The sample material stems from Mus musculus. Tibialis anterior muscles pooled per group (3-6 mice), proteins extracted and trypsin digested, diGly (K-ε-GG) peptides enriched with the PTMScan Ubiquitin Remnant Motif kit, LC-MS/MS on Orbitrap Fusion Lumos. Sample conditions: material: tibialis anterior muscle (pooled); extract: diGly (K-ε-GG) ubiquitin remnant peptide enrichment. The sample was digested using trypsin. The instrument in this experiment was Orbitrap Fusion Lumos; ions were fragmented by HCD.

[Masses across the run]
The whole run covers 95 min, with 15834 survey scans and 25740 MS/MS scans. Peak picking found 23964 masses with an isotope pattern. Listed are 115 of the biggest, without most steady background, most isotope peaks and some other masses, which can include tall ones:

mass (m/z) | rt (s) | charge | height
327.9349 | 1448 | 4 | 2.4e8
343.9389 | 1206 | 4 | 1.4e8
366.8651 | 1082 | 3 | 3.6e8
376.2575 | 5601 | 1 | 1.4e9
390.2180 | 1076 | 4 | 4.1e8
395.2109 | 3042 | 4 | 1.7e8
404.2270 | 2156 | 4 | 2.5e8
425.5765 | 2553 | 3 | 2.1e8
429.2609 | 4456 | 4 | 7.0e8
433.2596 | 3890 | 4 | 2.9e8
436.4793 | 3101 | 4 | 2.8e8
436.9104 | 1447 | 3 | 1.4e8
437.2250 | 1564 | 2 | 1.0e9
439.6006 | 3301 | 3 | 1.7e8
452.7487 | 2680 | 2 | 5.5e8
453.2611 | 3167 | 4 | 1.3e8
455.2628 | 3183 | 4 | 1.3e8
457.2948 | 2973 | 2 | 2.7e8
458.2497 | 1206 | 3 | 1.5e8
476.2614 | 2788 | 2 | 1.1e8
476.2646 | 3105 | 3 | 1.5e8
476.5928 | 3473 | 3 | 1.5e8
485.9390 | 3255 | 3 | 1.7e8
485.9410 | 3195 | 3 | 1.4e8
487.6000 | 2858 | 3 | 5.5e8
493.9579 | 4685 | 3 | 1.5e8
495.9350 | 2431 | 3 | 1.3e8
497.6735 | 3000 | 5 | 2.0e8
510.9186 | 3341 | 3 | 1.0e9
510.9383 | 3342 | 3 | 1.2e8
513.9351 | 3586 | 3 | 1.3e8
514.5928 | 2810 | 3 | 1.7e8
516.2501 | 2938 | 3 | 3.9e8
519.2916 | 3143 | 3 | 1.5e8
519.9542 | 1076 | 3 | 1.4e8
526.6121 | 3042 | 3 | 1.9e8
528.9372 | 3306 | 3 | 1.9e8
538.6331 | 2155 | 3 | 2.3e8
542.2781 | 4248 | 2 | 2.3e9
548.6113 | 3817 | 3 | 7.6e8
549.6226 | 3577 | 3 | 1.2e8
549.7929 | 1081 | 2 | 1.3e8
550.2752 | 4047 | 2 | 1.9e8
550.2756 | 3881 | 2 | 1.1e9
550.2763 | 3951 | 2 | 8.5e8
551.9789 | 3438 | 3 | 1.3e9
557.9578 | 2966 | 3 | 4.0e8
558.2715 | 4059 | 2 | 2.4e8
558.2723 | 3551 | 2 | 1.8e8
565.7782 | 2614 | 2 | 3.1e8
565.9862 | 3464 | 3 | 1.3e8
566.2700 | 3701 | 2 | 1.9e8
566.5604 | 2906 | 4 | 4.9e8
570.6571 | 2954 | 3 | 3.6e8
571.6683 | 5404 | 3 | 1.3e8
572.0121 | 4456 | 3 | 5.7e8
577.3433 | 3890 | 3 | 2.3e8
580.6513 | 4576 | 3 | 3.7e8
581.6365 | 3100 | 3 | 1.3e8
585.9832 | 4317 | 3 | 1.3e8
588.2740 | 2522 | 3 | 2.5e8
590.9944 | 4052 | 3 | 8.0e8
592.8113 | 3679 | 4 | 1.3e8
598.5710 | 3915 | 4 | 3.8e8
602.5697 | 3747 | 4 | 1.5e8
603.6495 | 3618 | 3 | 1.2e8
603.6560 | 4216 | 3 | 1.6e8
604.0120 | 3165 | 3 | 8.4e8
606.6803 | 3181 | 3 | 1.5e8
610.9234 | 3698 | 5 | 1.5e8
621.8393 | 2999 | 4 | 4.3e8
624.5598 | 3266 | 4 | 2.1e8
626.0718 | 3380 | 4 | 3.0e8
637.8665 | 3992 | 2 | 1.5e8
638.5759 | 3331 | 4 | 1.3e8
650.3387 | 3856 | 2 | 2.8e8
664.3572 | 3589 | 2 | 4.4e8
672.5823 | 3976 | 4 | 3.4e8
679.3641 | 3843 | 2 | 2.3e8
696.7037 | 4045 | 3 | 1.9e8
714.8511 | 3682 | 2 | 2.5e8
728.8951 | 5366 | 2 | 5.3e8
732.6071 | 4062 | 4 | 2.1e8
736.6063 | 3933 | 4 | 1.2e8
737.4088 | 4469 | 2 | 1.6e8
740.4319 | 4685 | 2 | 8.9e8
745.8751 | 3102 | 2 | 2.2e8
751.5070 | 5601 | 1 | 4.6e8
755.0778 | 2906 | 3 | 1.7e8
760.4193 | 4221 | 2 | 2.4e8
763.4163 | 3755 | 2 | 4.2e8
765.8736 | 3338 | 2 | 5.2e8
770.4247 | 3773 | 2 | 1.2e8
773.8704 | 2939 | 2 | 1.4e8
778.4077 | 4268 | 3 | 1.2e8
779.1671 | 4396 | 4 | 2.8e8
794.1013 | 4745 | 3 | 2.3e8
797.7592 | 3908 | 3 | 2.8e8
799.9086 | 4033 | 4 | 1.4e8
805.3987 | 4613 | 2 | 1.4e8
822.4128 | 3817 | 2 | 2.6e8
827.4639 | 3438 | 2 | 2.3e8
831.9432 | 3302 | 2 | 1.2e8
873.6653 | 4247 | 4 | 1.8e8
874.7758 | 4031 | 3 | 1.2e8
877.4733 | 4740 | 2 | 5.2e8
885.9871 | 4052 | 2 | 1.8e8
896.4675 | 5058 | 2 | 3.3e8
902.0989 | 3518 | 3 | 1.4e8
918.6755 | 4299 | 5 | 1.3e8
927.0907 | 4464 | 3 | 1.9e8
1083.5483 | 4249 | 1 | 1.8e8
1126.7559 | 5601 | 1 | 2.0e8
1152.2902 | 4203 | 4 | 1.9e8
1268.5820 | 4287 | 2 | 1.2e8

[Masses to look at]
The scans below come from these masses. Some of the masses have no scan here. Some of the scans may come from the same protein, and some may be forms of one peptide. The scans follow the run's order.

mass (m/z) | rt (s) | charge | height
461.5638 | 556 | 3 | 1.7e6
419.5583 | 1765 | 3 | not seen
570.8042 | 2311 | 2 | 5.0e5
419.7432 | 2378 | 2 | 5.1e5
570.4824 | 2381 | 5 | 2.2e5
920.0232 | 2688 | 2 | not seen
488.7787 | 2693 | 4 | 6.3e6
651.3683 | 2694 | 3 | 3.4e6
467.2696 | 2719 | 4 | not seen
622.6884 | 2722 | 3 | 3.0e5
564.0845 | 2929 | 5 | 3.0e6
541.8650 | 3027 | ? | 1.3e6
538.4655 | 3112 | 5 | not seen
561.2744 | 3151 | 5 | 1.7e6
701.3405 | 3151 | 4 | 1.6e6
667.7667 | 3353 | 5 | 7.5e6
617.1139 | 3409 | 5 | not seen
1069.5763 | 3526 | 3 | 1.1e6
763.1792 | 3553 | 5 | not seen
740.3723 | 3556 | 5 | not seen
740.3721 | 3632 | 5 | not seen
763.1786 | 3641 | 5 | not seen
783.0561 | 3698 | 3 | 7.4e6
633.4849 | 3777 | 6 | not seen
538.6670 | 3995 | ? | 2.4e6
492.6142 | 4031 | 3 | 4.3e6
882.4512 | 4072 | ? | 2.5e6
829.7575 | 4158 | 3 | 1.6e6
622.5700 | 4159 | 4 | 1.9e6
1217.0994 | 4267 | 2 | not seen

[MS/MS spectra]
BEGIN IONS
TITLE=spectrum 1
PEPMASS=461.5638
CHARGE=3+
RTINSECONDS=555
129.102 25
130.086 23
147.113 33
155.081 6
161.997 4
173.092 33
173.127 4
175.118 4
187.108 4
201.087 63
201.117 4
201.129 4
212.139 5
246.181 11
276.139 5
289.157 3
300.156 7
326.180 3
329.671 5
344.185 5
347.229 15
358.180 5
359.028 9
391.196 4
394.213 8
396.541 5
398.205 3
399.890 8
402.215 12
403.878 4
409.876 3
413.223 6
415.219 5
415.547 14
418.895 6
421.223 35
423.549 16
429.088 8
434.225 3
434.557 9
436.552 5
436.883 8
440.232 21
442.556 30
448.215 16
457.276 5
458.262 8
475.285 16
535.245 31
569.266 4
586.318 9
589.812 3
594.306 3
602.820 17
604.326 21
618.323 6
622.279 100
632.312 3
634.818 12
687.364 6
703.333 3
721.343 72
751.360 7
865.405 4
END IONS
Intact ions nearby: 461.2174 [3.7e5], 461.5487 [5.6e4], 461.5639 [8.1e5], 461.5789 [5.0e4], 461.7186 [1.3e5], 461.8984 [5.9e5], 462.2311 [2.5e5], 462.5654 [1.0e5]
Annotated peaks: y1 = 147.113, y1-H2O = 129.102, y1-NH3 = 130.086, y5 = 604.326, prec-CH4SO+++ = 440.232, y4 = 475.285, y3 = 347.229, y2 = 246.181, y5-H2O = 586.318, y4-NH3 = 458.262, y6 = 751.360, y9++ = 618.323, y6-CH4SO = 687.364, y4-H2O = 457.276, b2-CH4SO = 212.139, b2 = 276.139, y7 = 865.405, b8++ = 569.266, b4 = 632.312
Proposed sequence: M(+15.99)KK(+114.04)NM(+15.99)EQTVK
P(correct): 0.75
Other contenders: M(+15.99)K(+114.04)KNM(+15.99)EQTVK, 0.20
These differ only in where the modification sits.

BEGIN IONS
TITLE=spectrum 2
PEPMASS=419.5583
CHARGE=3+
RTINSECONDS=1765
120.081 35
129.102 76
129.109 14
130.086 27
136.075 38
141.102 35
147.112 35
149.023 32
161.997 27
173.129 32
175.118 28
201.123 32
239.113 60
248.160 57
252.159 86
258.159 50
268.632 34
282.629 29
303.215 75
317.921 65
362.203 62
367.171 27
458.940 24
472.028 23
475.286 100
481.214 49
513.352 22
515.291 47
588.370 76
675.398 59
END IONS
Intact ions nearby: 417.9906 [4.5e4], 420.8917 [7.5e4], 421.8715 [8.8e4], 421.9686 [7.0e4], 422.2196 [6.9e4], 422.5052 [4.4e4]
Annotated peaks: y4 = 475.286, y5 = 588.370, y1-H2O = 129.102, y3 = 362.203, b2 = 239.113, y6 = 675.398, y2 = 248.160, b4 = 481.214, y1 = 147.112, int SL = 201.123, int SL-CO = 173.129, b5-H2O++ = 282.629, y1-NH3 = 130.086, b3 = 367.171
Proposed sequence: HTQNTSLINTK
P(correct): 0.99

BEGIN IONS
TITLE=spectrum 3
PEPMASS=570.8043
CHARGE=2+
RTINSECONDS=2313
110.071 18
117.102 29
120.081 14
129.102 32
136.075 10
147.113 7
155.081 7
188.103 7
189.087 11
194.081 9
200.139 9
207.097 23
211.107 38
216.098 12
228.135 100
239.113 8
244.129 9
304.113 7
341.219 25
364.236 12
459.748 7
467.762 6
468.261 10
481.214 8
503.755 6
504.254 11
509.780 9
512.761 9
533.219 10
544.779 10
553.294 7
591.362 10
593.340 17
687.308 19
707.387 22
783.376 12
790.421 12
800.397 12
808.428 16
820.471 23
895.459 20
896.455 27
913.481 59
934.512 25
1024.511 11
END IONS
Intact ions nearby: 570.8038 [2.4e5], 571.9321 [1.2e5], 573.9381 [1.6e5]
Annotated peaks: b2 = 228.135, y8 = 913.481, b2-NH3 = 211.107, y8-NH3 = 896.455, b8 = 934.512, b3 = 341.219, y2 = 207.097, b7 = 820.471, y8-H2O = 895.459, y6 = 687.308, imm(H) = 110.071, int LLH = 364.236, y7-NH3 = 783.376, int NT = 216.098, y7 = 800.397, y9-NH3 = 1024.511, y2-H2O = 189.087, y5-NH3 = 533.219, b5 = 591.362, a2 = 200.139, y9-NH3++ = 512.761, int HTQN = 481.214, int HT = 239.113, int NT-CO = 188.103, y3-NH3 = 304.113, b8++ = 467.762
Proposed sequence: VQLLHTQNTS
P(correct): 0.99

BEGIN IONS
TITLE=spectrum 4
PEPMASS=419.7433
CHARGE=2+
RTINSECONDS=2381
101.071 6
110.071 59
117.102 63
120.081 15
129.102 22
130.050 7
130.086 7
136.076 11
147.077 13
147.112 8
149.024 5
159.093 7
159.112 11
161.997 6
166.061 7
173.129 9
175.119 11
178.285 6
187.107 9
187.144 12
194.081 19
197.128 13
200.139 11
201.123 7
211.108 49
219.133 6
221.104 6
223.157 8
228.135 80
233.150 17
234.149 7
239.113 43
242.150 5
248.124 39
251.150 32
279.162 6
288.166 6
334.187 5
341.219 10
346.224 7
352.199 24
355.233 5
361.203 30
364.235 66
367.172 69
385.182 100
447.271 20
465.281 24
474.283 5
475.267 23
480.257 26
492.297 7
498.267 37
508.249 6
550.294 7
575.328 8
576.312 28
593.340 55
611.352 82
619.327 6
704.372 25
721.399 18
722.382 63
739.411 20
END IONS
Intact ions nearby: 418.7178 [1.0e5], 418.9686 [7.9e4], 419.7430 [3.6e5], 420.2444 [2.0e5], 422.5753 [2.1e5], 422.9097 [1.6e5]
Relative to scan 3, this peptide measures about 302.12 Da lighter. Shared peaks include scan 3's b2 and b3. Shifted by that mass: scan 3's y6 to 385.182 (y3 here), y7 to 498.267 (y4 here), y8 to 611.352 (y5 here).
Annotated peaks: y3 = 385.182, y5 = 611.352, b2 = 228.135, y3-H2O = 367.172, int LLH = 364.235, y6-NH3 = 722.382, imm(H) = 110.071, y5-H2O = 593.340, b2-NH3 = 211.108, int HT = 239.113, y2 = 248.124, y4 = 498.267, int LH = 251.150, y6-H2O++ = 361.203, y4-H2O = 480.257, int LHT = 352.199, int LLHT = 465.281, y6 = 739.411, y6-H2O = 721.399, y1 = 147.077, a2 = 200.139, b3 = 341.219, int LH-CO = 223.157, int QLLH = 492.297, y1-NH3 = 130.050, imm(Q) = 101.071, int HT-H2O = 221.104, int QL = 242.150, int LHT-H2O = 334.187, int QLL = 355.233
Proposed sequence: VQLLHTQ
P(correct): 0.99

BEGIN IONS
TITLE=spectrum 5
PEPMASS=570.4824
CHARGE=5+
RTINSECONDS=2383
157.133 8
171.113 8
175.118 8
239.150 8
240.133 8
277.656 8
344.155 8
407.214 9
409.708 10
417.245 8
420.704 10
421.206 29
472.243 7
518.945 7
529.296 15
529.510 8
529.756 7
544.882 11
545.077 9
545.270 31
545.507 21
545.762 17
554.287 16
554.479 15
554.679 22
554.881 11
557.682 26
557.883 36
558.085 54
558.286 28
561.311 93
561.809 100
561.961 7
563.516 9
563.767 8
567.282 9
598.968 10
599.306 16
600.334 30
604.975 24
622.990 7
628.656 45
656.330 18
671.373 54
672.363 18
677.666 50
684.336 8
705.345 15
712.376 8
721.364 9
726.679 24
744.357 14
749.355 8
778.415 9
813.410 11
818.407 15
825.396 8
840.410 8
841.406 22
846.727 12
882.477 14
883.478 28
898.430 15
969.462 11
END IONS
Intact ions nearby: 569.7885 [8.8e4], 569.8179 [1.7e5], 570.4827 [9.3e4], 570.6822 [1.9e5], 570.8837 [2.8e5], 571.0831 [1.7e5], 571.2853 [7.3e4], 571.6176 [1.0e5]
Annotated peaks: b7 = 671.373, prec-CH4SO^5 iso2 = 558.085, y17+++ = 677.666, y16+++ = 628.656, prec-CH4SO^5 iso1 = 557.883, b6 = 600.334, prec-CH4SO^5 iso3 = 558.286, prec-CH4SO^5 = 557.682, y15+++ = 604.975, y18+++ = 726.679, b5 = 529.296, b8 = 818.407, y7 = 813.410, b8++ = 409.708, y7++ = 407.214, y12++ = 721.364, y1 = 175.118, y3 = 417.245, y6 = 712.376, y4++ = 277.656, y14+++ = 561.961, y13+++ = 518.945
Proposed sequence: KAITDAAM(+15.99)M(+15.99)AEELKKEQDTSAHLER
P(correct): 0.99

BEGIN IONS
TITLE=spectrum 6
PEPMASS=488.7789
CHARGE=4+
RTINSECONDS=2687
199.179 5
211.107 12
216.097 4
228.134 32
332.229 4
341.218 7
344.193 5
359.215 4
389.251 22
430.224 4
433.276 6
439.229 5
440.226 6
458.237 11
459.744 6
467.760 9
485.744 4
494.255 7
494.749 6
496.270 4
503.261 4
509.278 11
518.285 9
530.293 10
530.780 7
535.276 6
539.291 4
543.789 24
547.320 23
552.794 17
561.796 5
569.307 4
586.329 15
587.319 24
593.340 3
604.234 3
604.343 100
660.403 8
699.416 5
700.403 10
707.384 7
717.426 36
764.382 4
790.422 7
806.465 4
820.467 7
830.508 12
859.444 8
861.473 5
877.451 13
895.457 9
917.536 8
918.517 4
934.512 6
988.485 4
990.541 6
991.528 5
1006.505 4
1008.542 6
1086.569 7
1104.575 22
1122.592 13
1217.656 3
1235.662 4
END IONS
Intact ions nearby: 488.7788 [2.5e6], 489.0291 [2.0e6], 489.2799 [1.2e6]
Against scan 3, the neutral mass is about 811.49 Da heavier. Shared peaks include scan 3's b2, b3, b7, b8 and b8++.
Annotated peaks: y4 = 604.343, y5 = 717.426, b2 = 228.134, y4-NH3 = 587.319, b10-H2O = 1104.575, y2 = 389.251, b10-H2O++ = 552.794, y4-H2O = 586.329, b10 = 1122.592, y6 = 830.508, b2-NH3 = 211.107, b9-H2O++ = 509.278, int NTK(+114.04) = 458.237, y5-NH3 = 700.403, b8++ = 467.760, b9++ = 518.285, y7 = 917.536, b7 = 820.467, b3 = 341.218, b8 = 934.512, int NTK(+114.04)-H2O = 440.226, y5-H2O = 699.416, b10++ = 561.796, int TK(+114.04) = 344.193, y5++ = 359.215, int NT = 216.097, b11-H2O = 1217.656
Proposed sequence: VQLLHTQNTSLINTK(+114.04)K
P(correct): 0.99

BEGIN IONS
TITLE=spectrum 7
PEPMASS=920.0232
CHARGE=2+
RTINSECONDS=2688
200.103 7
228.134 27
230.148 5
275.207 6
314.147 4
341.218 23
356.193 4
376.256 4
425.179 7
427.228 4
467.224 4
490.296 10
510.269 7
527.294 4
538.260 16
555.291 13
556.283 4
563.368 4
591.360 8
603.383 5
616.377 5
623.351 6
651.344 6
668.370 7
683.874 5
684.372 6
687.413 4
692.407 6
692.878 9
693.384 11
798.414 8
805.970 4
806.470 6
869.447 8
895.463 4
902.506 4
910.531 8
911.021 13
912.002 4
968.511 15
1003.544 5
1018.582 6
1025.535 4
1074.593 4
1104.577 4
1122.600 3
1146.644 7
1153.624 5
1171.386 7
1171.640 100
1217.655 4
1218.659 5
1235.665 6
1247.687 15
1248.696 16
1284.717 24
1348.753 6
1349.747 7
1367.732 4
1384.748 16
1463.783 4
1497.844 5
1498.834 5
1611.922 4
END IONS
Annotated peaks: b2 = 228.134, b3 = 341.218, y12 = 1384.748, y11 iso1 = 1248.696, y11 = 1247.687, prec-NH3++ = 911.021, y12++ iso1 = 693.384, y4 = 490.296, y12++ = 692.878, prec-H2O++ = 910.531, b5 = 591.360, y10 = 1146.644, b12 iso1 = 1349.747, y14++ iso1 = 806.470, y12-NH3++ = 684.372, b11 = 1235.665, b12 = 1348.753, b6 = 692.407, y2 = 275.207, y9 = 1018.582, b11-NH3 = 1218.659, y5 = 603.383, y13 = 1497.844, y12-H2O++ = 683.874, b10-H2O = 1104.577, y12-NH3 = 1367.732, a5 = 563.368, b11-H2O = 1217.655, y3 = 376.256, y14++ = 805.970, b10 = 1122.600
Proposed sequence: VQLLHTQNTSLINTKK with an M+1 precursor
P(correct): 0.90

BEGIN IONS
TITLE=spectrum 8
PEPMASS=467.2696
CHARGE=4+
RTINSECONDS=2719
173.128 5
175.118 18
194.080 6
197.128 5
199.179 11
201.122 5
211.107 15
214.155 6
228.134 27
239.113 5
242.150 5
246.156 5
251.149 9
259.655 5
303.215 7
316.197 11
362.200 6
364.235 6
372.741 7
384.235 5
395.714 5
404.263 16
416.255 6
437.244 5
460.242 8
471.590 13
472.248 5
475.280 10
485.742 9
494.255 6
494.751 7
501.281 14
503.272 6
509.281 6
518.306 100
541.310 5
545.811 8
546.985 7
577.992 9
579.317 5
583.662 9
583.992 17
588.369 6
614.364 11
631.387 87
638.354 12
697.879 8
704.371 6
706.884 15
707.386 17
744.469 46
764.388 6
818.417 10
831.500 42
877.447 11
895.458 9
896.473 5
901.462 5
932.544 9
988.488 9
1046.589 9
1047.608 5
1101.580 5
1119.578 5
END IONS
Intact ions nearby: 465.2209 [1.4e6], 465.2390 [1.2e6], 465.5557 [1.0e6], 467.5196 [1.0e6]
Compared with scan 6, this peptide measures about 86.04 Da lighter. The peaks in common include that scan's b2. Moved by the same mass, divided by the ion's charge: scan 6's y4 to 518.306, y5 to 631.387, y5++ to 316.197, y6 to 744.469, y7 to 831.500.
Annotated peaks: y4 = 518.306, y5 = 631.387, y6 = 744.469, y7 = 831.500, b2 = 228.134, y12++ iso1 = 707.386, y12++ = 706.884, b2-NH3 = 211.107, y4-NH3 = 501.281, y12+++ = 471.590, y11++ = 638.354, y5++ = 316.197, y5-NH3 = 614.364, y9 = 1046.589, y8 = 932.544, y12-H2O++ = 697.879, y14+++ = 546.985, y6++ = 372.741, y13+++ = 509.281, int QL-CO = 214.155, y7++ = 416.255, int LLH = 364.235, y10-NH3++ = 579.317, y4++ = 259.655, int QL = 242.150, int HT = 239.113
Proposed sequence: VQLLHTQNTSLINT(+27.99)KK
P(correct): 0.75
Other contenders: VQLLHTQNTSLINTK(+27.99)K, 0.10
These differ only in where the modification sits.

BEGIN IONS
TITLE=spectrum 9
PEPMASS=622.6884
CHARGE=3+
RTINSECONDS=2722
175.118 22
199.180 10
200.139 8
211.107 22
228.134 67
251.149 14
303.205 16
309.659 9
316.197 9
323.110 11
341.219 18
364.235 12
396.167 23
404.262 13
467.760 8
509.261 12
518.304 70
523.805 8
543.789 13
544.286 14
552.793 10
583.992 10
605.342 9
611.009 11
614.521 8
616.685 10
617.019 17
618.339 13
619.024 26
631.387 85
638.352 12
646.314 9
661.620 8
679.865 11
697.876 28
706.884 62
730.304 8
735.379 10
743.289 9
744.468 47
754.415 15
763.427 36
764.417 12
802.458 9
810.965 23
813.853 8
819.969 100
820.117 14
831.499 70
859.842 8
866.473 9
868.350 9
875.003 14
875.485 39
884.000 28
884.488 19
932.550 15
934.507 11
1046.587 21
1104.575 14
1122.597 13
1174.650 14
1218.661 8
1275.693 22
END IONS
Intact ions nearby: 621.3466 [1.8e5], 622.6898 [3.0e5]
Relative to scan 6, the neutral mass is about 86.04 Da lighter. Shared peaks include that scan's b2, b3, b8, b8++ and b10. Shifted by that mass, divided by the ion's charge: scan 6's y4 to 518.304, y5 to 631.387, y5++ to 316.197, y6 to 744.468, y7 to 831.499.
Annotated peaks: y14++ = 819.969, y5 = 631.387, y4 = 518.304, y7 = 831.499, b2 = 228.134, y12++ = 706.884, y6 = 744.468, y15-NH3++ = 875.485, y13++ = 763.427, y12-H2O++ = 697.876, y15++ = 884.000, y14-H2O++ = 810.965, y11 = 1275.693, b2-NH3 = 211.107, y9 = 1046.587, b3 = 341.219, prec-NH3+++ = 617.019, y8 = 932.550, y13-H2O++ = 754.415, y10 = 1174.650, y15-H2O++ = 875.003, b10-H2O = 1104.575, b10 = 1122.597, b11++ = 618.339, y11++ = 638.352, int LLH = 364.235, b8 = 934.507, prec-H2O+++ = 616.685, b10-H2O++ = 552.793, b7-H2O = 802.458, y5++ = 316.197, a2 = 200.139, b11-NH3 = 1218.661, b8++ = 467.760, y9++ = 523.805
Proposed sequence: VQLLHTQNTSLINT(+27.99)KK
P(correct): 0.60
Other contenders: VQLLHTQNTSLINTK(+27.99)K, 0.30
These differ only in where the modification sits.

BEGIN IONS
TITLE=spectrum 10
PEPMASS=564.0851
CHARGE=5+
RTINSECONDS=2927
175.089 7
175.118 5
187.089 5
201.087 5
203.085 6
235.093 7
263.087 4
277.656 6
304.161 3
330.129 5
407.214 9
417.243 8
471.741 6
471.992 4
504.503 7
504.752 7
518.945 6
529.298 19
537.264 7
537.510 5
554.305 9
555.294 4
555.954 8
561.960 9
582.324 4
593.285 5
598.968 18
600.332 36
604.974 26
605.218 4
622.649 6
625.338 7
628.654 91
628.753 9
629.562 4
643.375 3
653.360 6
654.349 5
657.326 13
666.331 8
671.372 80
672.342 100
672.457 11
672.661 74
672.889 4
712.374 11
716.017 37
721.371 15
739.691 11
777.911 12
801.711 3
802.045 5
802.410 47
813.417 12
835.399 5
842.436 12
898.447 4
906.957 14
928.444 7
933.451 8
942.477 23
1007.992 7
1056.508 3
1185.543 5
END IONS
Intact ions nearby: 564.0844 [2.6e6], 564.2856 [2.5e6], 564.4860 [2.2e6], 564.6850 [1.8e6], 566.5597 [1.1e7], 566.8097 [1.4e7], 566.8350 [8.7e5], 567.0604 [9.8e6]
Against scan 5, this peptide measures about 31.99 Da lighter. The peaks in common include scan 5's y6, y7, y7++, y12++, y13+++, y14+++, y15+++ and y16+++. Moved by the same mass, divided by the ion's charge: scan 5's y18+++ to 716.017.
Annotated peaks: y17+++ = 672.342, y16+++ = 628.654, b7 = 671.372, b8 = 802.410, y18+++ = 716.017, b6 = 600.332, y15+++ = 604.974, y16++ = 942.477, b5 = 529.298, y12++ = 721.371, y15++ = 906.957, y11++ = 657.326, y14++ = 842.436, y13++ = 777.911, y7 = 813.417, y6 = 712.374, y19+++ = 739.691, y4 = 554.305, y14+++ = 561.960, y7++ = 407.214, y3 = 417.243, b9 = 933.451, y17++ = 1007.992, int MM-CO = 235.093, int AM-CO = 175.089, y8 = 928.444, y5 = 625.338, y4++ = 277.656, int AM = 203.085, y13+++ = 518.945, b7-H2O = 653.360, b7-NH3 = 654.349, y21+++ iso1 = 802.045, int AE = 201.087, y1 = 175.118, y10 = 1185.543, y10++ = 593.285, y22+++ = 835.399, int AEE = 330.129, y15-NH3++ = 898.447, b6-H2O = 582.324, int MM = 263.087, y9 = 1056.508, a7 = 643.375, y2 = 304.161, y21+++ = 801.711
Proposed sequence: KAITDAAMMAEELKKEQDTSAHLER
P(correct): 0.99

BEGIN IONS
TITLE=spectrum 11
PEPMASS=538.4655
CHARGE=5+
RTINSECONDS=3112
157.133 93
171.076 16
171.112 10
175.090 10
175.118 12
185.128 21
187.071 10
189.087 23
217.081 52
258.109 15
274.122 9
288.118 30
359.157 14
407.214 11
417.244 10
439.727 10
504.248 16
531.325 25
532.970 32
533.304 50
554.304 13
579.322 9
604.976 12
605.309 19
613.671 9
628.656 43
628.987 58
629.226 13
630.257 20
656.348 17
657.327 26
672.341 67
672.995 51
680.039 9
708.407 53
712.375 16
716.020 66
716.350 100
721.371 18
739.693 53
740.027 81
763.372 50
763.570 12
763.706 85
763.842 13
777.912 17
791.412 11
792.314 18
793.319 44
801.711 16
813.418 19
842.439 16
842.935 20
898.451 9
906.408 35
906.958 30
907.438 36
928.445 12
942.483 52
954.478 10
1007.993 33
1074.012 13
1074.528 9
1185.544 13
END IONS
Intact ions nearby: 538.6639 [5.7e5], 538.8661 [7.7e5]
Against scan 10, this peptide measures about 128.10 Da lighter. Shared peaks include scan 10's y15+++, y16++, y16+++, y17++, y17+++, y18+++, y19+++ and y21+++.
Annotated peaks: y18+++ iso1 = 716.350, a2 = 157.133, y20+++ iso1 = 763.706, y19+++ iso1 = 740.027, y17+++ = 672.341, y18+++ = 716.020, y16+++ iso1 = 628.987, y19+++ = 739.693, y16++ = 942.483, int TD = 217.081, y20+++ = 763.372, y16+++ = 628.656, y17++ = 1007.993, y15++ = 906.958, int TDA = 288.118, y11++ = 657.327, int TS = 189.087, b2 = 185.128, y14++ iso1 = 842.935, y15+++ iso1 = 605.309, y7 = 813.418, y12++ = 721.371, y13++ = 777.912, y14++ = 842.439, y21+++ = 801.711, y6 = 712.375, int TS-H2O = 171.076, int EQ = 258.109, int TDAA = 359.157, y4 = 554.304, y10 = 1185.544, y15+++ = 604.976, y8 = 928.445, y1 = 175.118, y7++ = 407.214, y3 = 417.244, int DA = 187.071, int AAM = 274.122, y15-NH3++ = 898.451
Proposed sequence: AITDAAMMAEELKKEQDTSAHLER
P(correct): 0.99

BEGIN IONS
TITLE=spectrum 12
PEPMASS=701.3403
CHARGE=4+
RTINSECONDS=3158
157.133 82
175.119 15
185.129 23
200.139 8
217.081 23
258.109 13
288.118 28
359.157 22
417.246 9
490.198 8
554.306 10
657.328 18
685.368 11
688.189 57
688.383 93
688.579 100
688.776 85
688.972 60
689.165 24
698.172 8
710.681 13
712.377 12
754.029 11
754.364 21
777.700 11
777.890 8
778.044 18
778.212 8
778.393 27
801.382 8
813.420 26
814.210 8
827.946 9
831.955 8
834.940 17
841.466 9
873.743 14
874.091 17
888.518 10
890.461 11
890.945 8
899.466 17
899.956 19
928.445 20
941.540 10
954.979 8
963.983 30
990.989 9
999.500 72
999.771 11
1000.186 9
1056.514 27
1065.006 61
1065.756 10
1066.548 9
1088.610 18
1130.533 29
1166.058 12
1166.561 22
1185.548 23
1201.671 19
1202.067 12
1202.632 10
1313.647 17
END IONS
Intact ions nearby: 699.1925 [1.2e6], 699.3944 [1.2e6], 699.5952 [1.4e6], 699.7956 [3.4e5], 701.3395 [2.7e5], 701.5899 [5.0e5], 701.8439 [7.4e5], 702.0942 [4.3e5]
Against scan 11, this peptide measures about 114.04 Da heavier. Shared peaks include scan 11's y1, y3, y4, y6, y7, y8, y10 and y11++. Shifted by that mass, divided by the ion's charge: scan 11's y12++ to 778.393, y13++ to 834.940, y14++ to 899.466, y15++ to 963.983, y16++ to 999.500.
Annotated peaks: a2 = 157.133, y16++ = 999.500, y17++ = 1065.006, y15++ = 963.983, y18++ = 1130.533, int TDA = 288.118, y12++ = 778.393, y9 = 1056.514, y7 = 813.420, int TD = 217.081, b2 = 185.129, y10 = 1185.548, int TDAA = 359.157, y19++ iso1 = 1166.561, y18+++ iso1 = 754.364, y8 = 928.445, y11++ = 657.328, y11 = 1313.647, y13++ = 834.940, y14++ = 899.466, y1 = 175.119, int EQ = 258.109, y19++ = 1166.058, y6 = 712.377, y19+++ = 777.700, y14-H2O++ = 890.461, y18+++ = 754.029, y4 = 554.306, y16-NH3++ = 990.989, y3 = 417.246, y20+++ = 801.382, y15-H2O++ = 954.979, y14-NH3++ = 890.945
Proposed sequence: AITDAAMMAEELK(+114.04)KEQDTSAHLER
P(correct): 0.99

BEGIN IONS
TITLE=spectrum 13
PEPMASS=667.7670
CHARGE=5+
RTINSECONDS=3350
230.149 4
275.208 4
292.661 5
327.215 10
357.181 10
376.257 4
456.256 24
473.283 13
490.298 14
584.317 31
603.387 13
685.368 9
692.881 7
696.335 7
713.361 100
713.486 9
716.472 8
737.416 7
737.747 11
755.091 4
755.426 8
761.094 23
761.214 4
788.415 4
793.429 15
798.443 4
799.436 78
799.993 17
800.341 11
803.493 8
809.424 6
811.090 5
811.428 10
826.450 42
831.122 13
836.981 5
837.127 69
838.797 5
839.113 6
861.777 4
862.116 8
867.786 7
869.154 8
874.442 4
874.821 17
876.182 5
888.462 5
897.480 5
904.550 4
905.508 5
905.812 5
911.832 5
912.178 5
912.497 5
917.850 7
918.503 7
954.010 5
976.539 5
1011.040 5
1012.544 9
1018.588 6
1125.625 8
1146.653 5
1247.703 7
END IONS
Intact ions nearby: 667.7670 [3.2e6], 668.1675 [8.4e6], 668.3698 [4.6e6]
Annotated peaks: b6 = 713.361, y21+++ = 799.436, y22+++ = 837.127, b7 = 826.450, b5 = 584.317, b4 = 456.256, y20+++ = 761.094, y23+++ = 874.821, y4 = 490.298, y5 = 603.387, y19+++ iso1 = 737.747, b21+++ iso1 = 811.428, b3 = 327.215, b6++ = 357.181, a6 = 685.368, y6 = 716.472, y7 = 803.493, b6-NH3 = 696.335, y11 = 1247.703, y12++ = 692.881, y19+++ = 737.416, y24+++ = 917.850, y9 = 1018.588, b7-NH3 = 809.424, b5++ = 292.661, b21+++ = 811.090, y10 = 1146.653, y2 = 275.208, a7 = 798.443, int TK = 230.149, y8 = 904.550, y3 = 376.257
Proposed sequence: RVAEQELLDASERVQLLHTQNTSLINTKK
P(correct): 0.99

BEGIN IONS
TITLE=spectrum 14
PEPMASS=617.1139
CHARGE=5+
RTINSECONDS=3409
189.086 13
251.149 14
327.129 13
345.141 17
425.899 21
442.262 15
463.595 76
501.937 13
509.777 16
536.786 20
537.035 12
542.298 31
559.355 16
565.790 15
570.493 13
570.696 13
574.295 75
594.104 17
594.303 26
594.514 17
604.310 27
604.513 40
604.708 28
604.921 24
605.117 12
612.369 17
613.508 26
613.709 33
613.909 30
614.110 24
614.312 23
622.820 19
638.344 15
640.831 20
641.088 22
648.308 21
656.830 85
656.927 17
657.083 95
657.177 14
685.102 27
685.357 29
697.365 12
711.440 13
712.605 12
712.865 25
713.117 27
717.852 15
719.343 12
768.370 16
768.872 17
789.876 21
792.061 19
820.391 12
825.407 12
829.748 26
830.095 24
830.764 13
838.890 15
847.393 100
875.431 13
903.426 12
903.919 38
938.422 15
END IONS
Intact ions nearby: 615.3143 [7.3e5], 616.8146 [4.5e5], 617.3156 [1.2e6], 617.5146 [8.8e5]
Annotated peaks: b15++ = 847.393, y11+++ = 463.595, y9++ = 574.295, prec-CH4SO^5 iso1 = 604.513, b16++ = 903.919, prec-NH3^5 = 613.709, y4-NH3 = 542.298, prec-NH3^5 iso1 = 613.909, prec-CH4SO^5 iso2 = 604.708, prec-CH4SO^5 = 604.310, prec-H2O^5 = 613.508, y25^5 iso1 = 594.303, y21+++ = 829.748, prec-NH3^5 iso2 = 614.110, prec-NH3^5 iso3 = 614.312, b14++ = 789.876, y10+++ = 425.899, y20+++ = 792.061, b3 = 345.141, y25^5 = 594.104, y8++ = 509.777, y10++ = 638.344, b15-NH3++ = 838.890, y9-NH3++ = 565.790, b8 = 938.422, a2 = 189.086, y12+++ = 501.937, b3-H2O = 327.129, y22+++ = 875.431
Proposed sequence: DTQLHLDDALRGQDDLKEQLAM(+15.99)VERR
P(correct): 0.90

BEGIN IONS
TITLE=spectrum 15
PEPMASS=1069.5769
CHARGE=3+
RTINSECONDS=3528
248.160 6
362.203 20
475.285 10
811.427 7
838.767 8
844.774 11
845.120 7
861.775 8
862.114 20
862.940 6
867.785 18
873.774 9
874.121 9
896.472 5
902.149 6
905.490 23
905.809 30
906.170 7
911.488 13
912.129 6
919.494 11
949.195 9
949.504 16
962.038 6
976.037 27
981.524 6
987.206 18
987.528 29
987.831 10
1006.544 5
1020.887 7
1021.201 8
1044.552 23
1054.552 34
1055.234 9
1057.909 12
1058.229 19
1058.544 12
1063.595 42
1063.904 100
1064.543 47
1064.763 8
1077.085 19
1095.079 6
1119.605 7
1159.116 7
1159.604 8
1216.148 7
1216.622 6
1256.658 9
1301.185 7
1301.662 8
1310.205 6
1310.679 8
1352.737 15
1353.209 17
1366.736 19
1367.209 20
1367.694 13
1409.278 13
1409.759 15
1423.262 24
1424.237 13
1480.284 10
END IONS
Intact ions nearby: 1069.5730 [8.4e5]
Compared with scan 13, the neutral mass is about 128.09 Da lighter. Shifted by that mass: scan 13's y3 to 248.160 (y2 here), y4 to 362.203 (y3 here), y5 to 475.285 (y4 here), y11 to 1119.605 (y10 here).
Annotated peaks: prec-NH3+++ = 1063.904, b9 = 1054.552, b17++ = 976.037, b25++ = 1423.262, b18++ = 1044.552, y3 = 362.203, y24-H2O++ = 1367.209, b24++ = 1366.736, y19++ = 1077.085, y12-NH3 = 1352.737, b16++ = 919.494, y4 = 475.285, b26++ = 1480.284, y11 = 1256.658, b23-NH3++ = 1301.662, b20++ = 1159.116, b21++ = 1216.148, y10 = 1119.605, b23-H2O++ = 1301.185, b19++ = 1095.079, b15++ = 862.940, y2 = 248.160
Proposed sequence: RVAEQELLDASERVQLLHTQNTSLINTK
P(correct): 0.90

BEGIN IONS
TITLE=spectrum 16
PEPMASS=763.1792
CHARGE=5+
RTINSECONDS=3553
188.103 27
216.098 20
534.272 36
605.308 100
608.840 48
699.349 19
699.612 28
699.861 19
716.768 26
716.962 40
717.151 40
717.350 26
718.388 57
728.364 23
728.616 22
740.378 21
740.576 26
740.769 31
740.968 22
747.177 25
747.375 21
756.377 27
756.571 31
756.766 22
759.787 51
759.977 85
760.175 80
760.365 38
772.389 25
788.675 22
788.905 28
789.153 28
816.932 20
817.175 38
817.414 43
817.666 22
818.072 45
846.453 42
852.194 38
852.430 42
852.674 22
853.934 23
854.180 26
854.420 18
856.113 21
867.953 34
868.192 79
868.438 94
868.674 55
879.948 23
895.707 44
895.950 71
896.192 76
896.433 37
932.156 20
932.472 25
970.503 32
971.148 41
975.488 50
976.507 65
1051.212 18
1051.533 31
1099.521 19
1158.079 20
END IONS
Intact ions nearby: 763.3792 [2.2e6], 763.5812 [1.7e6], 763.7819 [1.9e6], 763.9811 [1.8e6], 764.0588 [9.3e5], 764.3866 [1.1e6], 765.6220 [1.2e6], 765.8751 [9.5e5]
Annotated peaks: y5 = 605.308, y6 = 718.388, prec-NH3^5 = 759.787, y8 = 975.488, y10++ = 608.840, y21+++ = 818.072, y7 = 846.453, y4 = 534.272, y25+++ = 970.503, a2 = 188.103, y20+++ = 772.389, y24+++ = 932.156, b2 = 216.098, y20++ = 1158.079, b14-H2O++ = 854.420, y26+++ = 1051.212
Proposed sequence: NTQGM(+15.99)LK(+114.04)DTQLHLDDALRGQDDLKEQLAMVER
P(correct): 0.85

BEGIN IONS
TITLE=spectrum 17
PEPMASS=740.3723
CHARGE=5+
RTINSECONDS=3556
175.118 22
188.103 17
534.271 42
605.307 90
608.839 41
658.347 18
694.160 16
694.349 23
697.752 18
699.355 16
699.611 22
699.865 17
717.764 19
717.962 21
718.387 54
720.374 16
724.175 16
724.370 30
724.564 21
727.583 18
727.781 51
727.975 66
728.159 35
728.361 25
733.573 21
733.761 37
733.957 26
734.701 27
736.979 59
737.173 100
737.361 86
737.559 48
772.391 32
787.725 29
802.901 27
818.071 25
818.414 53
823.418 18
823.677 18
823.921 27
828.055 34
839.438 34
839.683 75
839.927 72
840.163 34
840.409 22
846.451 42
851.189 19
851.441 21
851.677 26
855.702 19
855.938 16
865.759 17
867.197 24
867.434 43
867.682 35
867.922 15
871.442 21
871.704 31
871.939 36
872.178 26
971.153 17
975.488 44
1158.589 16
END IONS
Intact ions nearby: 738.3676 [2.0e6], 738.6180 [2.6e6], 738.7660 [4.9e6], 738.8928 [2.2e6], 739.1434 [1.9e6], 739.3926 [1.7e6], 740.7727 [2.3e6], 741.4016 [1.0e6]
Relative to scan 16, this peptide measures about 114.03 Da lighter. The peaks in common include that scan's y4, y5, y6, y7, y8, y10++, y20+++ and y21+++.
Annotated peaks: y5 = 605.307, y6 = 718.387, y8 = 975.488, y7 = 846.451, y4 = 534.271, y10++ = 608.839, b22+++ = 828.055, y20+++ = 772.391, y19+++ = 734.701, y21+++ = 818.071, y1 = 175.118, b23+++ = 865.759, a2 = 188.103
Proposed sequence: NTQGM(+15.99)LKDTQLHLDDALRGQDDLKEQLAMVER
P(correct): 0.90

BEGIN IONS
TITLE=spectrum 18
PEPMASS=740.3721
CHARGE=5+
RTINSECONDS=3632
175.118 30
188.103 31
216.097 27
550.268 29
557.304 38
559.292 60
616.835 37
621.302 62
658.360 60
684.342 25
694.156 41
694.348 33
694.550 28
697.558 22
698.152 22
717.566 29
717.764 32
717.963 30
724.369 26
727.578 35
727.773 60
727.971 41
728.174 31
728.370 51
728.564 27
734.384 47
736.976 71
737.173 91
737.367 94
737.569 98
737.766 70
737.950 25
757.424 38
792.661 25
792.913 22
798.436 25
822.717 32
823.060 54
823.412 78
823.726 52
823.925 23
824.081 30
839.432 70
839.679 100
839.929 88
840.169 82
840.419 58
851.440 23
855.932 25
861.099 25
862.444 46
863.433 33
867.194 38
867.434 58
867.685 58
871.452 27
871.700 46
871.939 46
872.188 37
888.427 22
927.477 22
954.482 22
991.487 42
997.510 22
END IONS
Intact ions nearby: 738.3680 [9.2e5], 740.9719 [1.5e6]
Annotated peaks: y21+++ = 823.412, y5 = 621.302, y6 = 734.384, y7 = 862.444, y8 = 991.487, y5-CH4SO = 557.304, y10++ = 616.835, y31^5 iso1 = 717.764, b22+++ = 822.717, a2 = 188.103, y31^5 iso2 = 717.963, y1 = 175.118, y4 = 550.268, y31^5 = 717.566, b2 = 216.097, b12++ = 684.342, y22+++ = 861.099, b8 = 888.427
Proposed sequence: NTQGMLKDTQLHLDDALRGQDDLKEQLAM(+15.99)VER
P(correct): 0.90

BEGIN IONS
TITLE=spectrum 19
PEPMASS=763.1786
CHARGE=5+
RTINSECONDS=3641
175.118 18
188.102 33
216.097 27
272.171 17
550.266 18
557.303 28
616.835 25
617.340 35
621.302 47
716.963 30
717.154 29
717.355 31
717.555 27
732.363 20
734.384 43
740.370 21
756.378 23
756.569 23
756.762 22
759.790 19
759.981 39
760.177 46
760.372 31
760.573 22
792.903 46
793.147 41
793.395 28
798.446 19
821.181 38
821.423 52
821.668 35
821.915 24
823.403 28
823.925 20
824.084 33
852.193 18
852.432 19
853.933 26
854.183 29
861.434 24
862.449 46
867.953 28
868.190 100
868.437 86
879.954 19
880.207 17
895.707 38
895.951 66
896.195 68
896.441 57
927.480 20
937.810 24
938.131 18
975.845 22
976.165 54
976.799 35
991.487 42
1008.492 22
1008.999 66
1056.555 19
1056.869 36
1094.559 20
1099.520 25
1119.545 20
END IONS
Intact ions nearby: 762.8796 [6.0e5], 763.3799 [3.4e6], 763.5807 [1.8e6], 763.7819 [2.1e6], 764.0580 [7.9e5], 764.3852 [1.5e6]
Compared with scan 18, the neutral mass is about 114.03 Da heavier. Shared peaks include scan 18's y1, y4, y5, y6, y7, y8, y10++ and y21+++. Moved by the same mass, divided by the ion's charge: that scan's y31^5 to 740.370.
Annotated peaks: y5 = 621.302, y7 = 862.449, y6 = 734.384, y8 = 991.487, y10++ iso1 = 617.340, a2 = 188.102, y6-NH3 = 717.355, y5-CH4SO = 557.303, y21+++ = 823.403, b2 = 216.097, y10++ = 616.835, y31^5 = 740.370, y8-CH4SO = 927.480, b12-H2O++ = 732.363, y7-CH4SO = 798.446, y1 = 175.118, y4 = 550.266
Proposed sequence: NTQGMLK(+114.04)DTQLHLDDALRGQDDLKEQLAM(+15.99)VER
P(correct): 0.75
Other contenders: NTQGMLKDTQLHLDDALRGQDDLK(+114.04)EQLAM(+15.99)VER, 0.10
These differ only in where the modification sits.

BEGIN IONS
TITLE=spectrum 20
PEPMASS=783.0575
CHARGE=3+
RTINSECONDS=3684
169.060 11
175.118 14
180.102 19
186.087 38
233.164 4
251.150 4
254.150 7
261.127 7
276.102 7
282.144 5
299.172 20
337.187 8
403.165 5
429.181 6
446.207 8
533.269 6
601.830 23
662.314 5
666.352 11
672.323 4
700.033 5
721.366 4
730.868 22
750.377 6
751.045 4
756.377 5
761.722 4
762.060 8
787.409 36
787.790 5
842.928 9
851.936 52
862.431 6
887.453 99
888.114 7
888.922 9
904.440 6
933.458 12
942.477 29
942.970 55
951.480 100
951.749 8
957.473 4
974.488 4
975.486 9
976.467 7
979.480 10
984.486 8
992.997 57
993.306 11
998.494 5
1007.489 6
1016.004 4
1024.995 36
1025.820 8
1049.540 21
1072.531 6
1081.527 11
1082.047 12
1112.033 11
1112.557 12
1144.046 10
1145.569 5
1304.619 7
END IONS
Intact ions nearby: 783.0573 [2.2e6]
Annotated peaks: y16++ = 951.480, y15++ = 887.453, y17-CH4SO++ = 992.997, y16-NH3++ = 942.970, y14++ = 851.936, b2 = 186.087, y17++ = 1024.995, y13++ = 787.409, y16-H2O++ = 942.477, y10++ = 601.830, y12++ = 730.868, y18-CH4SO++ = 1049.540, b3 = 299.172, y1 = 175.118, y8 = 933.458, y11++ = 666.352, y18++ = 1081.527, b2-NH3 = 169.060, y14-H2O++ = 842.928, prec-CH4SO+++ iso1 = 762.060, b4 = 446.207, int M(+15.99)Q = 276.102, int LM(+15.99) = 261.127, y9-NH3 = 1072.531, y4 = 533.269, b4-NH3 = 429.181, y7 = 862.431, y5 = 662.314, b3-NH3 = 282.144, y17-H2O++ = 1016.004, y18+++ = 721.366, prec-CH4SO+++ = 761.722
Proposed sequence: ANLM(+15.99)QAEIEELRASLEQTER
P(correct): 0.99

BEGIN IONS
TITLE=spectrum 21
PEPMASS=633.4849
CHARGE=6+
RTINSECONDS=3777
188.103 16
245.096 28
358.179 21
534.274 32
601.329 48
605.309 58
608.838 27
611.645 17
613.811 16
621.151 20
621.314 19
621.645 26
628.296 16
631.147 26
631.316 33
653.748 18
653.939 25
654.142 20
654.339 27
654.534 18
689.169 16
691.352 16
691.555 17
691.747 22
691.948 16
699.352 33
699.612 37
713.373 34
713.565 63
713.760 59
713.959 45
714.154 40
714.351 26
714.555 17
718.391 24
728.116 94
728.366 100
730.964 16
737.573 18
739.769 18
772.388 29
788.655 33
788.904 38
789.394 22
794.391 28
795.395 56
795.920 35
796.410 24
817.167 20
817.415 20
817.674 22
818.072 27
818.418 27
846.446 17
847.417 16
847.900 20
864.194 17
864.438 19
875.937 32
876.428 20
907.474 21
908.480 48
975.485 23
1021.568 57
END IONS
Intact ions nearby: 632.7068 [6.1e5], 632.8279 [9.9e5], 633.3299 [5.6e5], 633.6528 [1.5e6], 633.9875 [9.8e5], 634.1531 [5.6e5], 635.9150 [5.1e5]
Against scan 16, this peptide measures about 15.99 Da lighter. Recurring here: that scan's y4, y5, y6, y7, y8, y10++, y20+++ and y21+++.
Annotated peaks: y5 = 605.309, b13-H2O++ = 788.904, y4 = 534.274, y20+++ = 772.388, y10++ = 608.838, y21+++ = 818.072, y6 = 718.391, y8 = 975.485, b13-NH3++ = 789.394, y7 = 846.446, a2 = 188.103
Proposed sequence: NTQGMLK(+114.04)DTQLHLDDALRGQDDLKEQLAMVER
P(correct): 0.85

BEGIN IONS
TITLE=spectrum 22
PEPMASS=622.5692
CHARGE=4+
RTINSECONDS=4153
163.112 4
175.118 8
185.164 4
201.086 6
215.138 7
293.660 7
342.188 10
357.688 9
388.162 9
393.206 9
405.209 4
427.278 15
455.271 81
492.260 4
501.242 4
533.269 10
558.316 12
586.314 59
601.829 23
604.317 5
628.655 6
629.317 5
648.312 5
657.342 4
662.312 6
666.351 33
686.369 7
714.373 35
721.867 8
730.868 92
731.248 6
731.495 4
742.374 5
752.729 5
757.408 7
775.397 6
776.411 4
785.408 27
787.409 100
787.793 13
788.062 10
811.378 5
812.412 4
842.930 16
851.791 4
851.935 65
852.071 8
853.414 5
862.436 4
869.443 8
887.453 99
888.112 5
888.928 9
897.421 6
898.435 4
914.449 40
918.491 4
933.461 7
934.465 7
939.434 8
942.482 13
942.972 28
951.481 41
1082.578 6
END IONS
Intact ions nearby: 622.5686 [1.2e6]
Relative to scan 20, the neutral mass is about 140.10 Da heavier. The peaks in common include that scan's y8, y10++, y11++, y12++, y13++, y14++, y15++ and y16++. Moved by the same mass: that scan's b4 to 586.314 (b5 here).
Annotated peaks: y13++ = 787.409, y15++ = 887.453, y12++ = 730.868, b4 = 455.271, y14++ = 851.935, b5 = 586.314, y16++ = 951.481, b8 = 914.449, b6 = 714.373, y11++ = 666.351, y16-NH3++ = 942.972, b7 = 785.408, y10++ = 601.829, y14-H2O++ = 842.930, a4 = 427.278, y16-H2O++ = 942.482, a5 = 558.316, b3 = 342.188, y4 = 533.269, b7++ = 393.206, b6++ = 357.688, y1 = 175.118, y12-H2O++ = 721.867, y8 iso1 = 934.465, y8 = 933.461, b5++ = 293.660, a7 = 757.408, y5 = 662.312, int AE = 201.086, b8-NH3 = 897.421, y6 = 775.397, y7 = 862.436, y3 = 405.209, y11-H2O++ = 657.342
Proposed sequence: RANLMQAEIEELRASLEQTER
P(correct): 0.99

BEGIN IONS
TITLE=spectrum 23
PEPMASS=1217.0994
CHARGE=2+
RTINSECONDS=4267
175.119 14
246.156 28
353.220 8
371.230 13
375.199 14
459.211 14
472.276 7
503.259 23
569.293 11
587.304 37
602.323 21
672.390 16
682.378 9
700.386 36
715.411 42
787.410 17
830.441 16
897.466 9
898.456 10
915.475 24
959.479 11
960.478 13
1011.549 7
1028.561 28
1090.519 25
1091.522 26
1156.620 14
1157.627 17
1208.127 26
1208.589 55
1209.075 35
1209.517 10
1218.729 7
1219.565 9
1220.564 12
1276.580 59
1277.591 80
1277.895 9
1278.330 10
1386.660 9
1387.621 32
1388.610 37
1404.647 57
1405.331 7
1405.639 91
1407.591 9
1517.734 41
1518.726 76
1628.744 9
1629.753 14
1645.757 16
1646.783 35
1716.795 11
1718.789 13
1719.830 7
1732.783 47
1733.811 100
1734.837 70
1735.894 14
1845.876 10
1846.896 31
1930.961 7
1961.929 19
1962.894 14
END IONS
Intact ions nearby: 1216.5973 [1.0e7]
Annotated peaks: y15 = 1733.811, y12 = 1405.639, y11 iso1 = 1277.591, y13 = 1518.726, y11 = 1276.580, prec-NH3++ = 1208.589, y6 = 715.411, y12-NH3 = 1388.610, b5 = 587.304, b6 = 700.386, y14 = 1646.783, y12-H2O = 1387.621, y16 = 1846.896, y2 = 246.156, b9 = 1028.561, y9 iso1 = 1091.522, y9 = 1090.519, b8 = 915.475, y4 = 503.259, y5 = 602.323, y17 = 1961.929, b10 = 1157.627, b7 = 787.410, y7 = 830.441, a6 = 672.390, y3 = 375.199, y14-NH3 = 1629.753, y1 = 175.119, int LETD = 459.211, b15 = 1718.789, y8 iso1 = 960.478, b3 = 371.230, y10 iso1 = 1220.564, b5-H2O = 569.293, y15-NH3 = 1716.795, y8 = 959.479, b8-NH3 = 898.456, y10 = 1219.565, y14-H2O = 1628.744, b6-H2O = 682.378, b8-H2O = 897.466, b3-H2O = 353.220, b9-NH3 = 1011.549, b4 = 472.276, b17 = 1930.961
Proposed sequence: KLETDISQIQ(+0.98)GEMEDIVQEAR
P(correct): 0.60

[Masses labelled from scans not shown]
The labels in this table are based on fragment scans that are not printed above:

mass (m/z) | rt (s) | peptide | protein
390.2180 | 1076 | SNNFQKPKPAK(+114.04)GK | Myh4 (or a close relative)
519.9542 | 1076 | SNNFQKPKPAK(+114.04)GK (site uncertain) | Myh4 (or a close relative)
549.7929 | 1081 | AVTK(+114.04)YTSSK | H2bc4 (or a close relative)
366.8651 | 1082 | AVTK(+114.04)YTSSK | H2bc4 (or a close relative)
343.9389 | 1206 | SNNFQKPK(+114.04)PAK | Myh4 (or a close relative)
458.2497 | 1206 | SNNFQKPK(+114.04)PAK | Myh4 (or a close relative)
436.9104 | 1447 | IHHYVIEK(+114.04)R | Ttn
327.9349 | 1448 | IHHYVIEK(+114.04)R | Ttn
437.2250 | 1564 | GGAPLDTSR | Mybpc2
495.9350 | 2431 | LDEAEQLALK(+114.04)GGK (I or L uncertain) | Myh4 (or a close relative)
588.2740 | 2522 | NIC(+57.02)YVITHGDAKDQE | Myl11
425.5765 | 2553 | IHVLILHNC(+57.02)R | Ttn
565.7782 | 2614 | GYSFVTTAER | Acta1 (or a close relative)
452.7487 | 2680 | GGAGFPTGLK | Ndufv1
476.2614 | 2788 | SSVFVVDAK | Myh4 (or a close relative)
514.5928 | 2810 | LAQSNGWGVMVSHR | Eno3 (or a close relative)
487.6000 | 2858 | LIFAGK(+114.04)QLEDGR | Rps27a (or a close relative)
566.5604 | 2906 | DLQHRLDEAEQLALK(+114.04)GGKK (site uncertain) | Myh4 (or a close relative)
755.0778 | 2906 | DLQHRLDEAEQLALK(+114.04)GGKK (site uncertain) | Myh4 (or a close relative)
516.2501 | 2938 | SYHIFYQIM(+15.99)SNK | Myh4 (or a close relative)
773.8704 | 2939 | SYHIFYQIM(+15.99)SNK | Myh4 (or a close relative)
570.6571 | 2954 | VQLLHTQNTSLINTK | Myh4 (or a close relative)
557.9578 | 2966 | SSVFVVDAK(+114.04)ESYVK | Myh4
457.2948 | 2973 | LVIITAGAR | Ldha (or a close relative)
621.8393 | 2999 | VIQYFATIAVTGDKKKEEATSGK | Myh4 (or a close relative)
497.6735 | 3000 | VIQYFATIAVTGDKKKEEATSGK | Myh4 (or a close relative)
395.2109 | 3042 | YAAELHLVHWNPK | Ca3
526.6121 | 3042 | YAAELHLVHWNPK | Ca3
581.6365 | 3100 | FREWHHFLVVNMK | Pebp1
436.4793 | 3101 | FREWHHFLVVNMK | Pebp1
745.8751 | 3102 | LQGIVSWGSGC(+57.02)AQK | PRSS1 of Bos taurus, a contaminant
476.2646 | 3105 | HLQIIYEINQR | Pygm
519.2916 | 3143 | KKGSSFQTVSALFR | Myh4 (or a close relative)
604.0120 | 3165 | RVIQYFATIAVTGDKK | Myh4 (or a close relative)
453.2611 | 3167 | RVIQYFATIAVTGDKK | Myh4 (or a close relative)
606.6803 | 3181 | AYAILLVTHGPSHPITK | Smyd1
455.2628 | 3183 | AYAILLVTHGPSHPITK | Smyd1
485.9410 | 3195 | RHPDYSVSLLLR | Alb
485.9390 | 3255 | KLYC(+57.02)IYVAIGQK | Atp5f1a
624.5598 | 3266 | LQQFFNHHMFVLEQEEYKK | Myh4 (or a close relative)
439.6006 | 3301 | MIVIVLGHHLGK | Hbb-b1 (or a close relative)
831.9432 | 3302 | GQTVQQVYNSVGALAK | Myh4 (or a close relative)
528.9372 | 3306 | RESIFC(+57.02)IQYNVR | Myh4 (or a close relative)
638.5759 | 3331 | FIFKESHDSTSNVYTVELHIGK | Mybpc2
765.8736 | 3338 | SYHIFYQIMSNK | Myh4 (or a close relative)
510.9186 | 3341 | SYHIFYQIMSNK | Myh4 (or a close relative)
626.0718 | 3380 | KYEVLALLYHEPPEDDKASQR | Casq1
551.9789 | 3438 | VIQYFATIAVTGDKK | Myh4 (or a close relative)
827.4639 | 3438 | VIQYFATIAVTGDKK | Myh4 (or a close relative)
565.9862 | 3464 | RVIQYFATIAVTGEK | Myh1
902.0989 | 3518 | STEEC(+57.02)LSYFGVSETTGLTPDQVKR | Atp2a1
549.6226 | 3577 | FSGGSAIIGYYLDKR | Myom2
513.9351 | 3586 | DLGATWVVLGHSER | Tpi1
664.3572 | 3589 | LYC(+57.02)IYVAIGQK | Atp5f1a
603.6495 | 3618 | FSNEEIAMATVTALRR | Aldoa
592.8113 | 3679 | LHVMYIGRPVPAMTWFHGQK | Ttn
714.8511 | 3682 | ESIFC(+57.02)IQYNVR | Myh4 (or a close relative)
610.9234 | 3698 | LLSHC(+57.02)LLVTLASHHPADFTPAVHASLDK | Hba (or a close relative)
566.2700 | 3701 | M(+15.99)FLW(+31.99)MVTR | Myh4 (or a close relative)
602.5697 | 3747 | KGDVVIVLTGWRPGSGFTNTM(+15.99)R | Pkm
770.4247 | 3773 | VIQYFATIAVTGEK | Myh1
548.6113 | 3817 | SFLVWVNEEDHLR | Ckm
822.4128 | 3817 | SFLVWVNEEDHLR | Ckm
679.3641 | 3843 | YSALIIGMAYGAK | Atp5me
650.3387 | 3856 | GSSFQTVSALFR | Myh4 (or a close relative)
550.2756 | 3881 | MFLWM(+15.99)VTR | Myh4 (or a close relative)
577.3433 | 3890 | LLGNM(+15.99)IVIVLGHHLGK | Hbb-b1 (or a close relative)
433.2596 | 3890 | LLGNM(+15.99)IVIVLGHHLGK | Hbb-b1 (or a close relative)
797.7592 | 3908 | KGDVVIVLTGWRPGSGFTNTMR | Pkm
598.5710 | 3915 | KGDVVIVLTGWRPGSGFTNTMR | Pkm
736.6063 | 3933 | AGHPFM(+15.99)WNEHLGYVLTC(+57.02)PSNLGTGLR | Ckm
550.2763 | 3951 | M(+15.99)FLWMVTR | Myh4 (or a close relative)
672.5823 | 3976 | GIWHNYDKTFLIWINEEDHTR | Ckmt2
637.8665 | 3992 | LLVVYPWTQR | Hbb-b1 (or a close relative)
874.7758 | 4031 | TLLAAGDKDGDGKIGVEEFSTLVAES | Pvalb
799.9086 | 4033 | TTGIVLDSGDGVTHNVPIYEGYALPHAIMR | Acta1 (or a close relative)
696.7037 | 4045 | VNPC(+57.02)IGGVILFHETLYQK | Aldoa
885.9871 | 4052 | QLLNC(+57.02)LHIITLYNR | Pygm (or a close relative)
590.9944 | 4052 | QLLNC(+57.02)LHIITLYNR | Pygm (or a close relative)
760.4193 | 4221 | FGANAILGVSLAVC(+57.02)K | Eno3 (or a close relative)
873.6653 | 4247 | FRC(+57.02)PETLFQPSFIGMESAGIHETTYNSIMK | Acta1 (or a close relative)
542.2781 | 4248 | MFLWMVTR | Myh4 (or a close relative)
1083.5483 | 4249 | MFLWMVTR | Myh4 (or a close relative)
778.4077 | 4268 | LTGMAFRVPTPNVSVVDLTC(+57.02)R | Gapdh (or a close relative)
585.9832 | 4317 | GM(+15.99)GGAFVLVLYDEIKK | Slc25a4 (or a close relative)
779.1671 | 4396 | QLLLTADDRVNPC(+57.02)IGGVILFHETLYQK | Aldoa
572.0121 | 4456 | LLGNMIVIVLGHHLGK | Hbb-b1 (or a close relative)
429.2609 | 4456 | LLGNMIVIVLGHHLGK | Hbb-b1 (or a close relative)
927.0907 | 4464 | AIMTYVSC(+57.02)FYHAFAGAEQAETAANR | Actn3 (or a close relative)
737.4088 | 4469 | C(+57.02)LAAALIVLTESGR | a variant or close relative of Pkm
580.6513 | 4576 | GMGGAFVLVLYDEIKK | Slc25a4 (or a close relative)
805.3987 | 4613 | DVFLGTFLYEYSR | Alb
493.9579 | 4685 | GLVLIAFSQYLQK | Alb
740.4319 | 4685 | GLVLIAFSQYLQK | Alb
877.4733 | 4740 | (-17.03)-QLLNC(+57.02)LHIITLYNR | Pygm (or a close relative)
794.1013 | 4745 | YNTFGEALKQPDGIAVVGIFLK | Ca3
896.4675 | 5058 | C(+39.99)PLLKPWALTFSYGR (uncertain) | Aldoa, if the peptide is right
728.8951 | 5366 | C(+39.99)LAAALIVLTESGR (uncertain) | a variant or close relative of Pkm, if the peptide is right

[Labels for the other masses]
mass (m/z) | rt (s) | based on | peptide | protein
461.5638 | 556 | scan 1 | M(+15.99)KK(+114.04)NM(+15.99)EQTVK (site uncertain) | Myh4 (or a close relative)
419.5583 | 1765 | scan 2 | HTQNTSLINTK | Myh4 (or a close relative)
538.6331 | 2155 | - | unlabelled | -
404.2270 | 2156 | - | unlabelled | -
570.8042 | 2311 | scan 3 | VQLLHTQNTS | Myh4 (or a close relative)
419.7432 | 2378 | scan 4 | VQLLHTQ | Myh4 (or a close relative)
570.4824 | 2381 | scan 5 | KAITDAAM(+15.99)M(+15.99)AEELKKEQDTSAHLER | Myh4 (or a close relative)
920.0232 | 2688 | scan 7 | VQLLHTQNTSLINTKK with an M+1 precursor | Myh4 (or a close relative)
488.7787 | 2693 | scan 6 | VQLLHTQNTSLINTK(+114.04)K | Myh4 (or a close relative)
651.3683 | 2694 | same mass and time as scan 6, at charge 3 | VQLLHTQNTSLINTK(+114.04)K | Myh4 (or a close relative)
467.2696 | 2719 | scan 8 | VQLLHTQNTSLINT(+27.99)KK (site uncertain) | Myh4 (or a close relative)
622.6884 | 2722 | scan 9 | VQLLHTQNTSLINT(+27.99)KK (site uncertain) | Myh4 (or a close relative)
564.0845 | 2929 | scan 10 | KAITDAAMMAEELKKEQDTSAHLER | Myh4 (or a close relative)
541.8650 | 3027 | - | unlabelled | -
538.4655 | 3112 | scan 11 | AITDAAMMAEELKKEQDTSAHLER | Myh4 (or a close relative)
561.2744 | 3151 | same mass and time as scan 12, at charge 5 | AITDAAMMAEELK(+114.04)KEQDTSAHLER | Myh4 (or a close relative)
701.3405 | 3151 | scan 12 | AITDAAMMAEELK(+114.04)KEQDTSAHLER | Myh4 (or a close relative)
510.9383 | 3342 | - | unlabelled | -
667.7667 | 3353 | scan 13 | RVAEQELLDASERVQLLHTQNTSLINTKK | Myh4
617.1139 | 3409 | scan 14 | DTQLHLDDALRGQDDLKEQLAM(+15.99)VERR | Myh4
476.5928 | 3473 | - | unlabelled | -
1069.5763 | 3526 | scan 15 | RVAEQELLDASERVQLLHTQNTSLINTK | Myh4
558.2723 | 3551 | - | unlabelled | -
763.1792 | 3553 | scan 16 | NTQGM(+15.99)LK(+114.04)DTQLHLDDALRGQDDLKEQLAMVER | Myh4
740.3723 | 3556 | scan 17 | NTQGM(+15.99)LKDTQLHLDDALRGQDDLKEQLAMVER | Myh4
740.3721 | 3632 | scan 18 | NTQGMLKDTQLHLDDALRGQDDLKEQLAM(+15.99)VER | Myh4
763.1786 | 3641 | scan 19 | NTQGMLK(+114.04)DTQLHLDDALRGQDDLKEQLAM(+15.99)VER (site uncertain) | Myh4
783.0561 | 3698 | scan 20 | ANLM(+15.99)QAEIEELRASLEQTER | Myh4
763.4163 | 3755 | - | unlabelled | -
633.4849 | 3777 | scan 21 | NTQGMLK(+114.04)DTQLHLDDALRGQDDLKEQLAMVER | Myh4
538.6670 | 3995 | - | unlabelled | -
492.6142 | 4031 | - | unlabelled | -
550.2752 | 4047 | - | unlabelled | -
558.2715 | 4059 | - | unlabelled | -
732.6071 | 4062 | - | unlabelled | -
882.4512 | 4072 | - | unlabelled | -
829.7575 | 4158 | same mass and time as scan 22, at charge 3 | RANLMQAEIEELRASLEQTER | Myh4
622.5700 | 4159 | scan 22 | RANLMQAEIEELRASLEQTER | Myh4
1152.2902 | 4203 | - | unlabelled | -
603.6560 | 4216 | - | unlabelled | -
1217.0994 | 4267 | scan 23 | KLETDISQIQ(+0.98)GEMEDIVQEAR (uncertain) | Myh4 (or a close relative), if the peptide is right
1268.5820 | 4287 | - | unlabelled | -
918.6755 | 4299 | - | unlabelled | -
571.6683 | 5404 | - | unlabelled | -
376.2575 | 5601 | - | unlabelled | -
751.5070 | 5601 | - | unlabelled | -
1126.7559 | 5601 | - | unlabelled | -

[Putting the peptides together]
- Scans 1, 2, 3, 4, 5, 6, 7, 8, 9, 10, 11, 12, 13, 14, 15, 16, 17, 18, 19, 20, 21 and 22: 13 peptides of Myosin-4 (Myh4, Q5SX39). These scans cover residues 1649-1701, 1704-1732 and 1761-1795 of its 1939 residues. 7 of the peptides could also come from a close relative. Scan 23 may belong here too.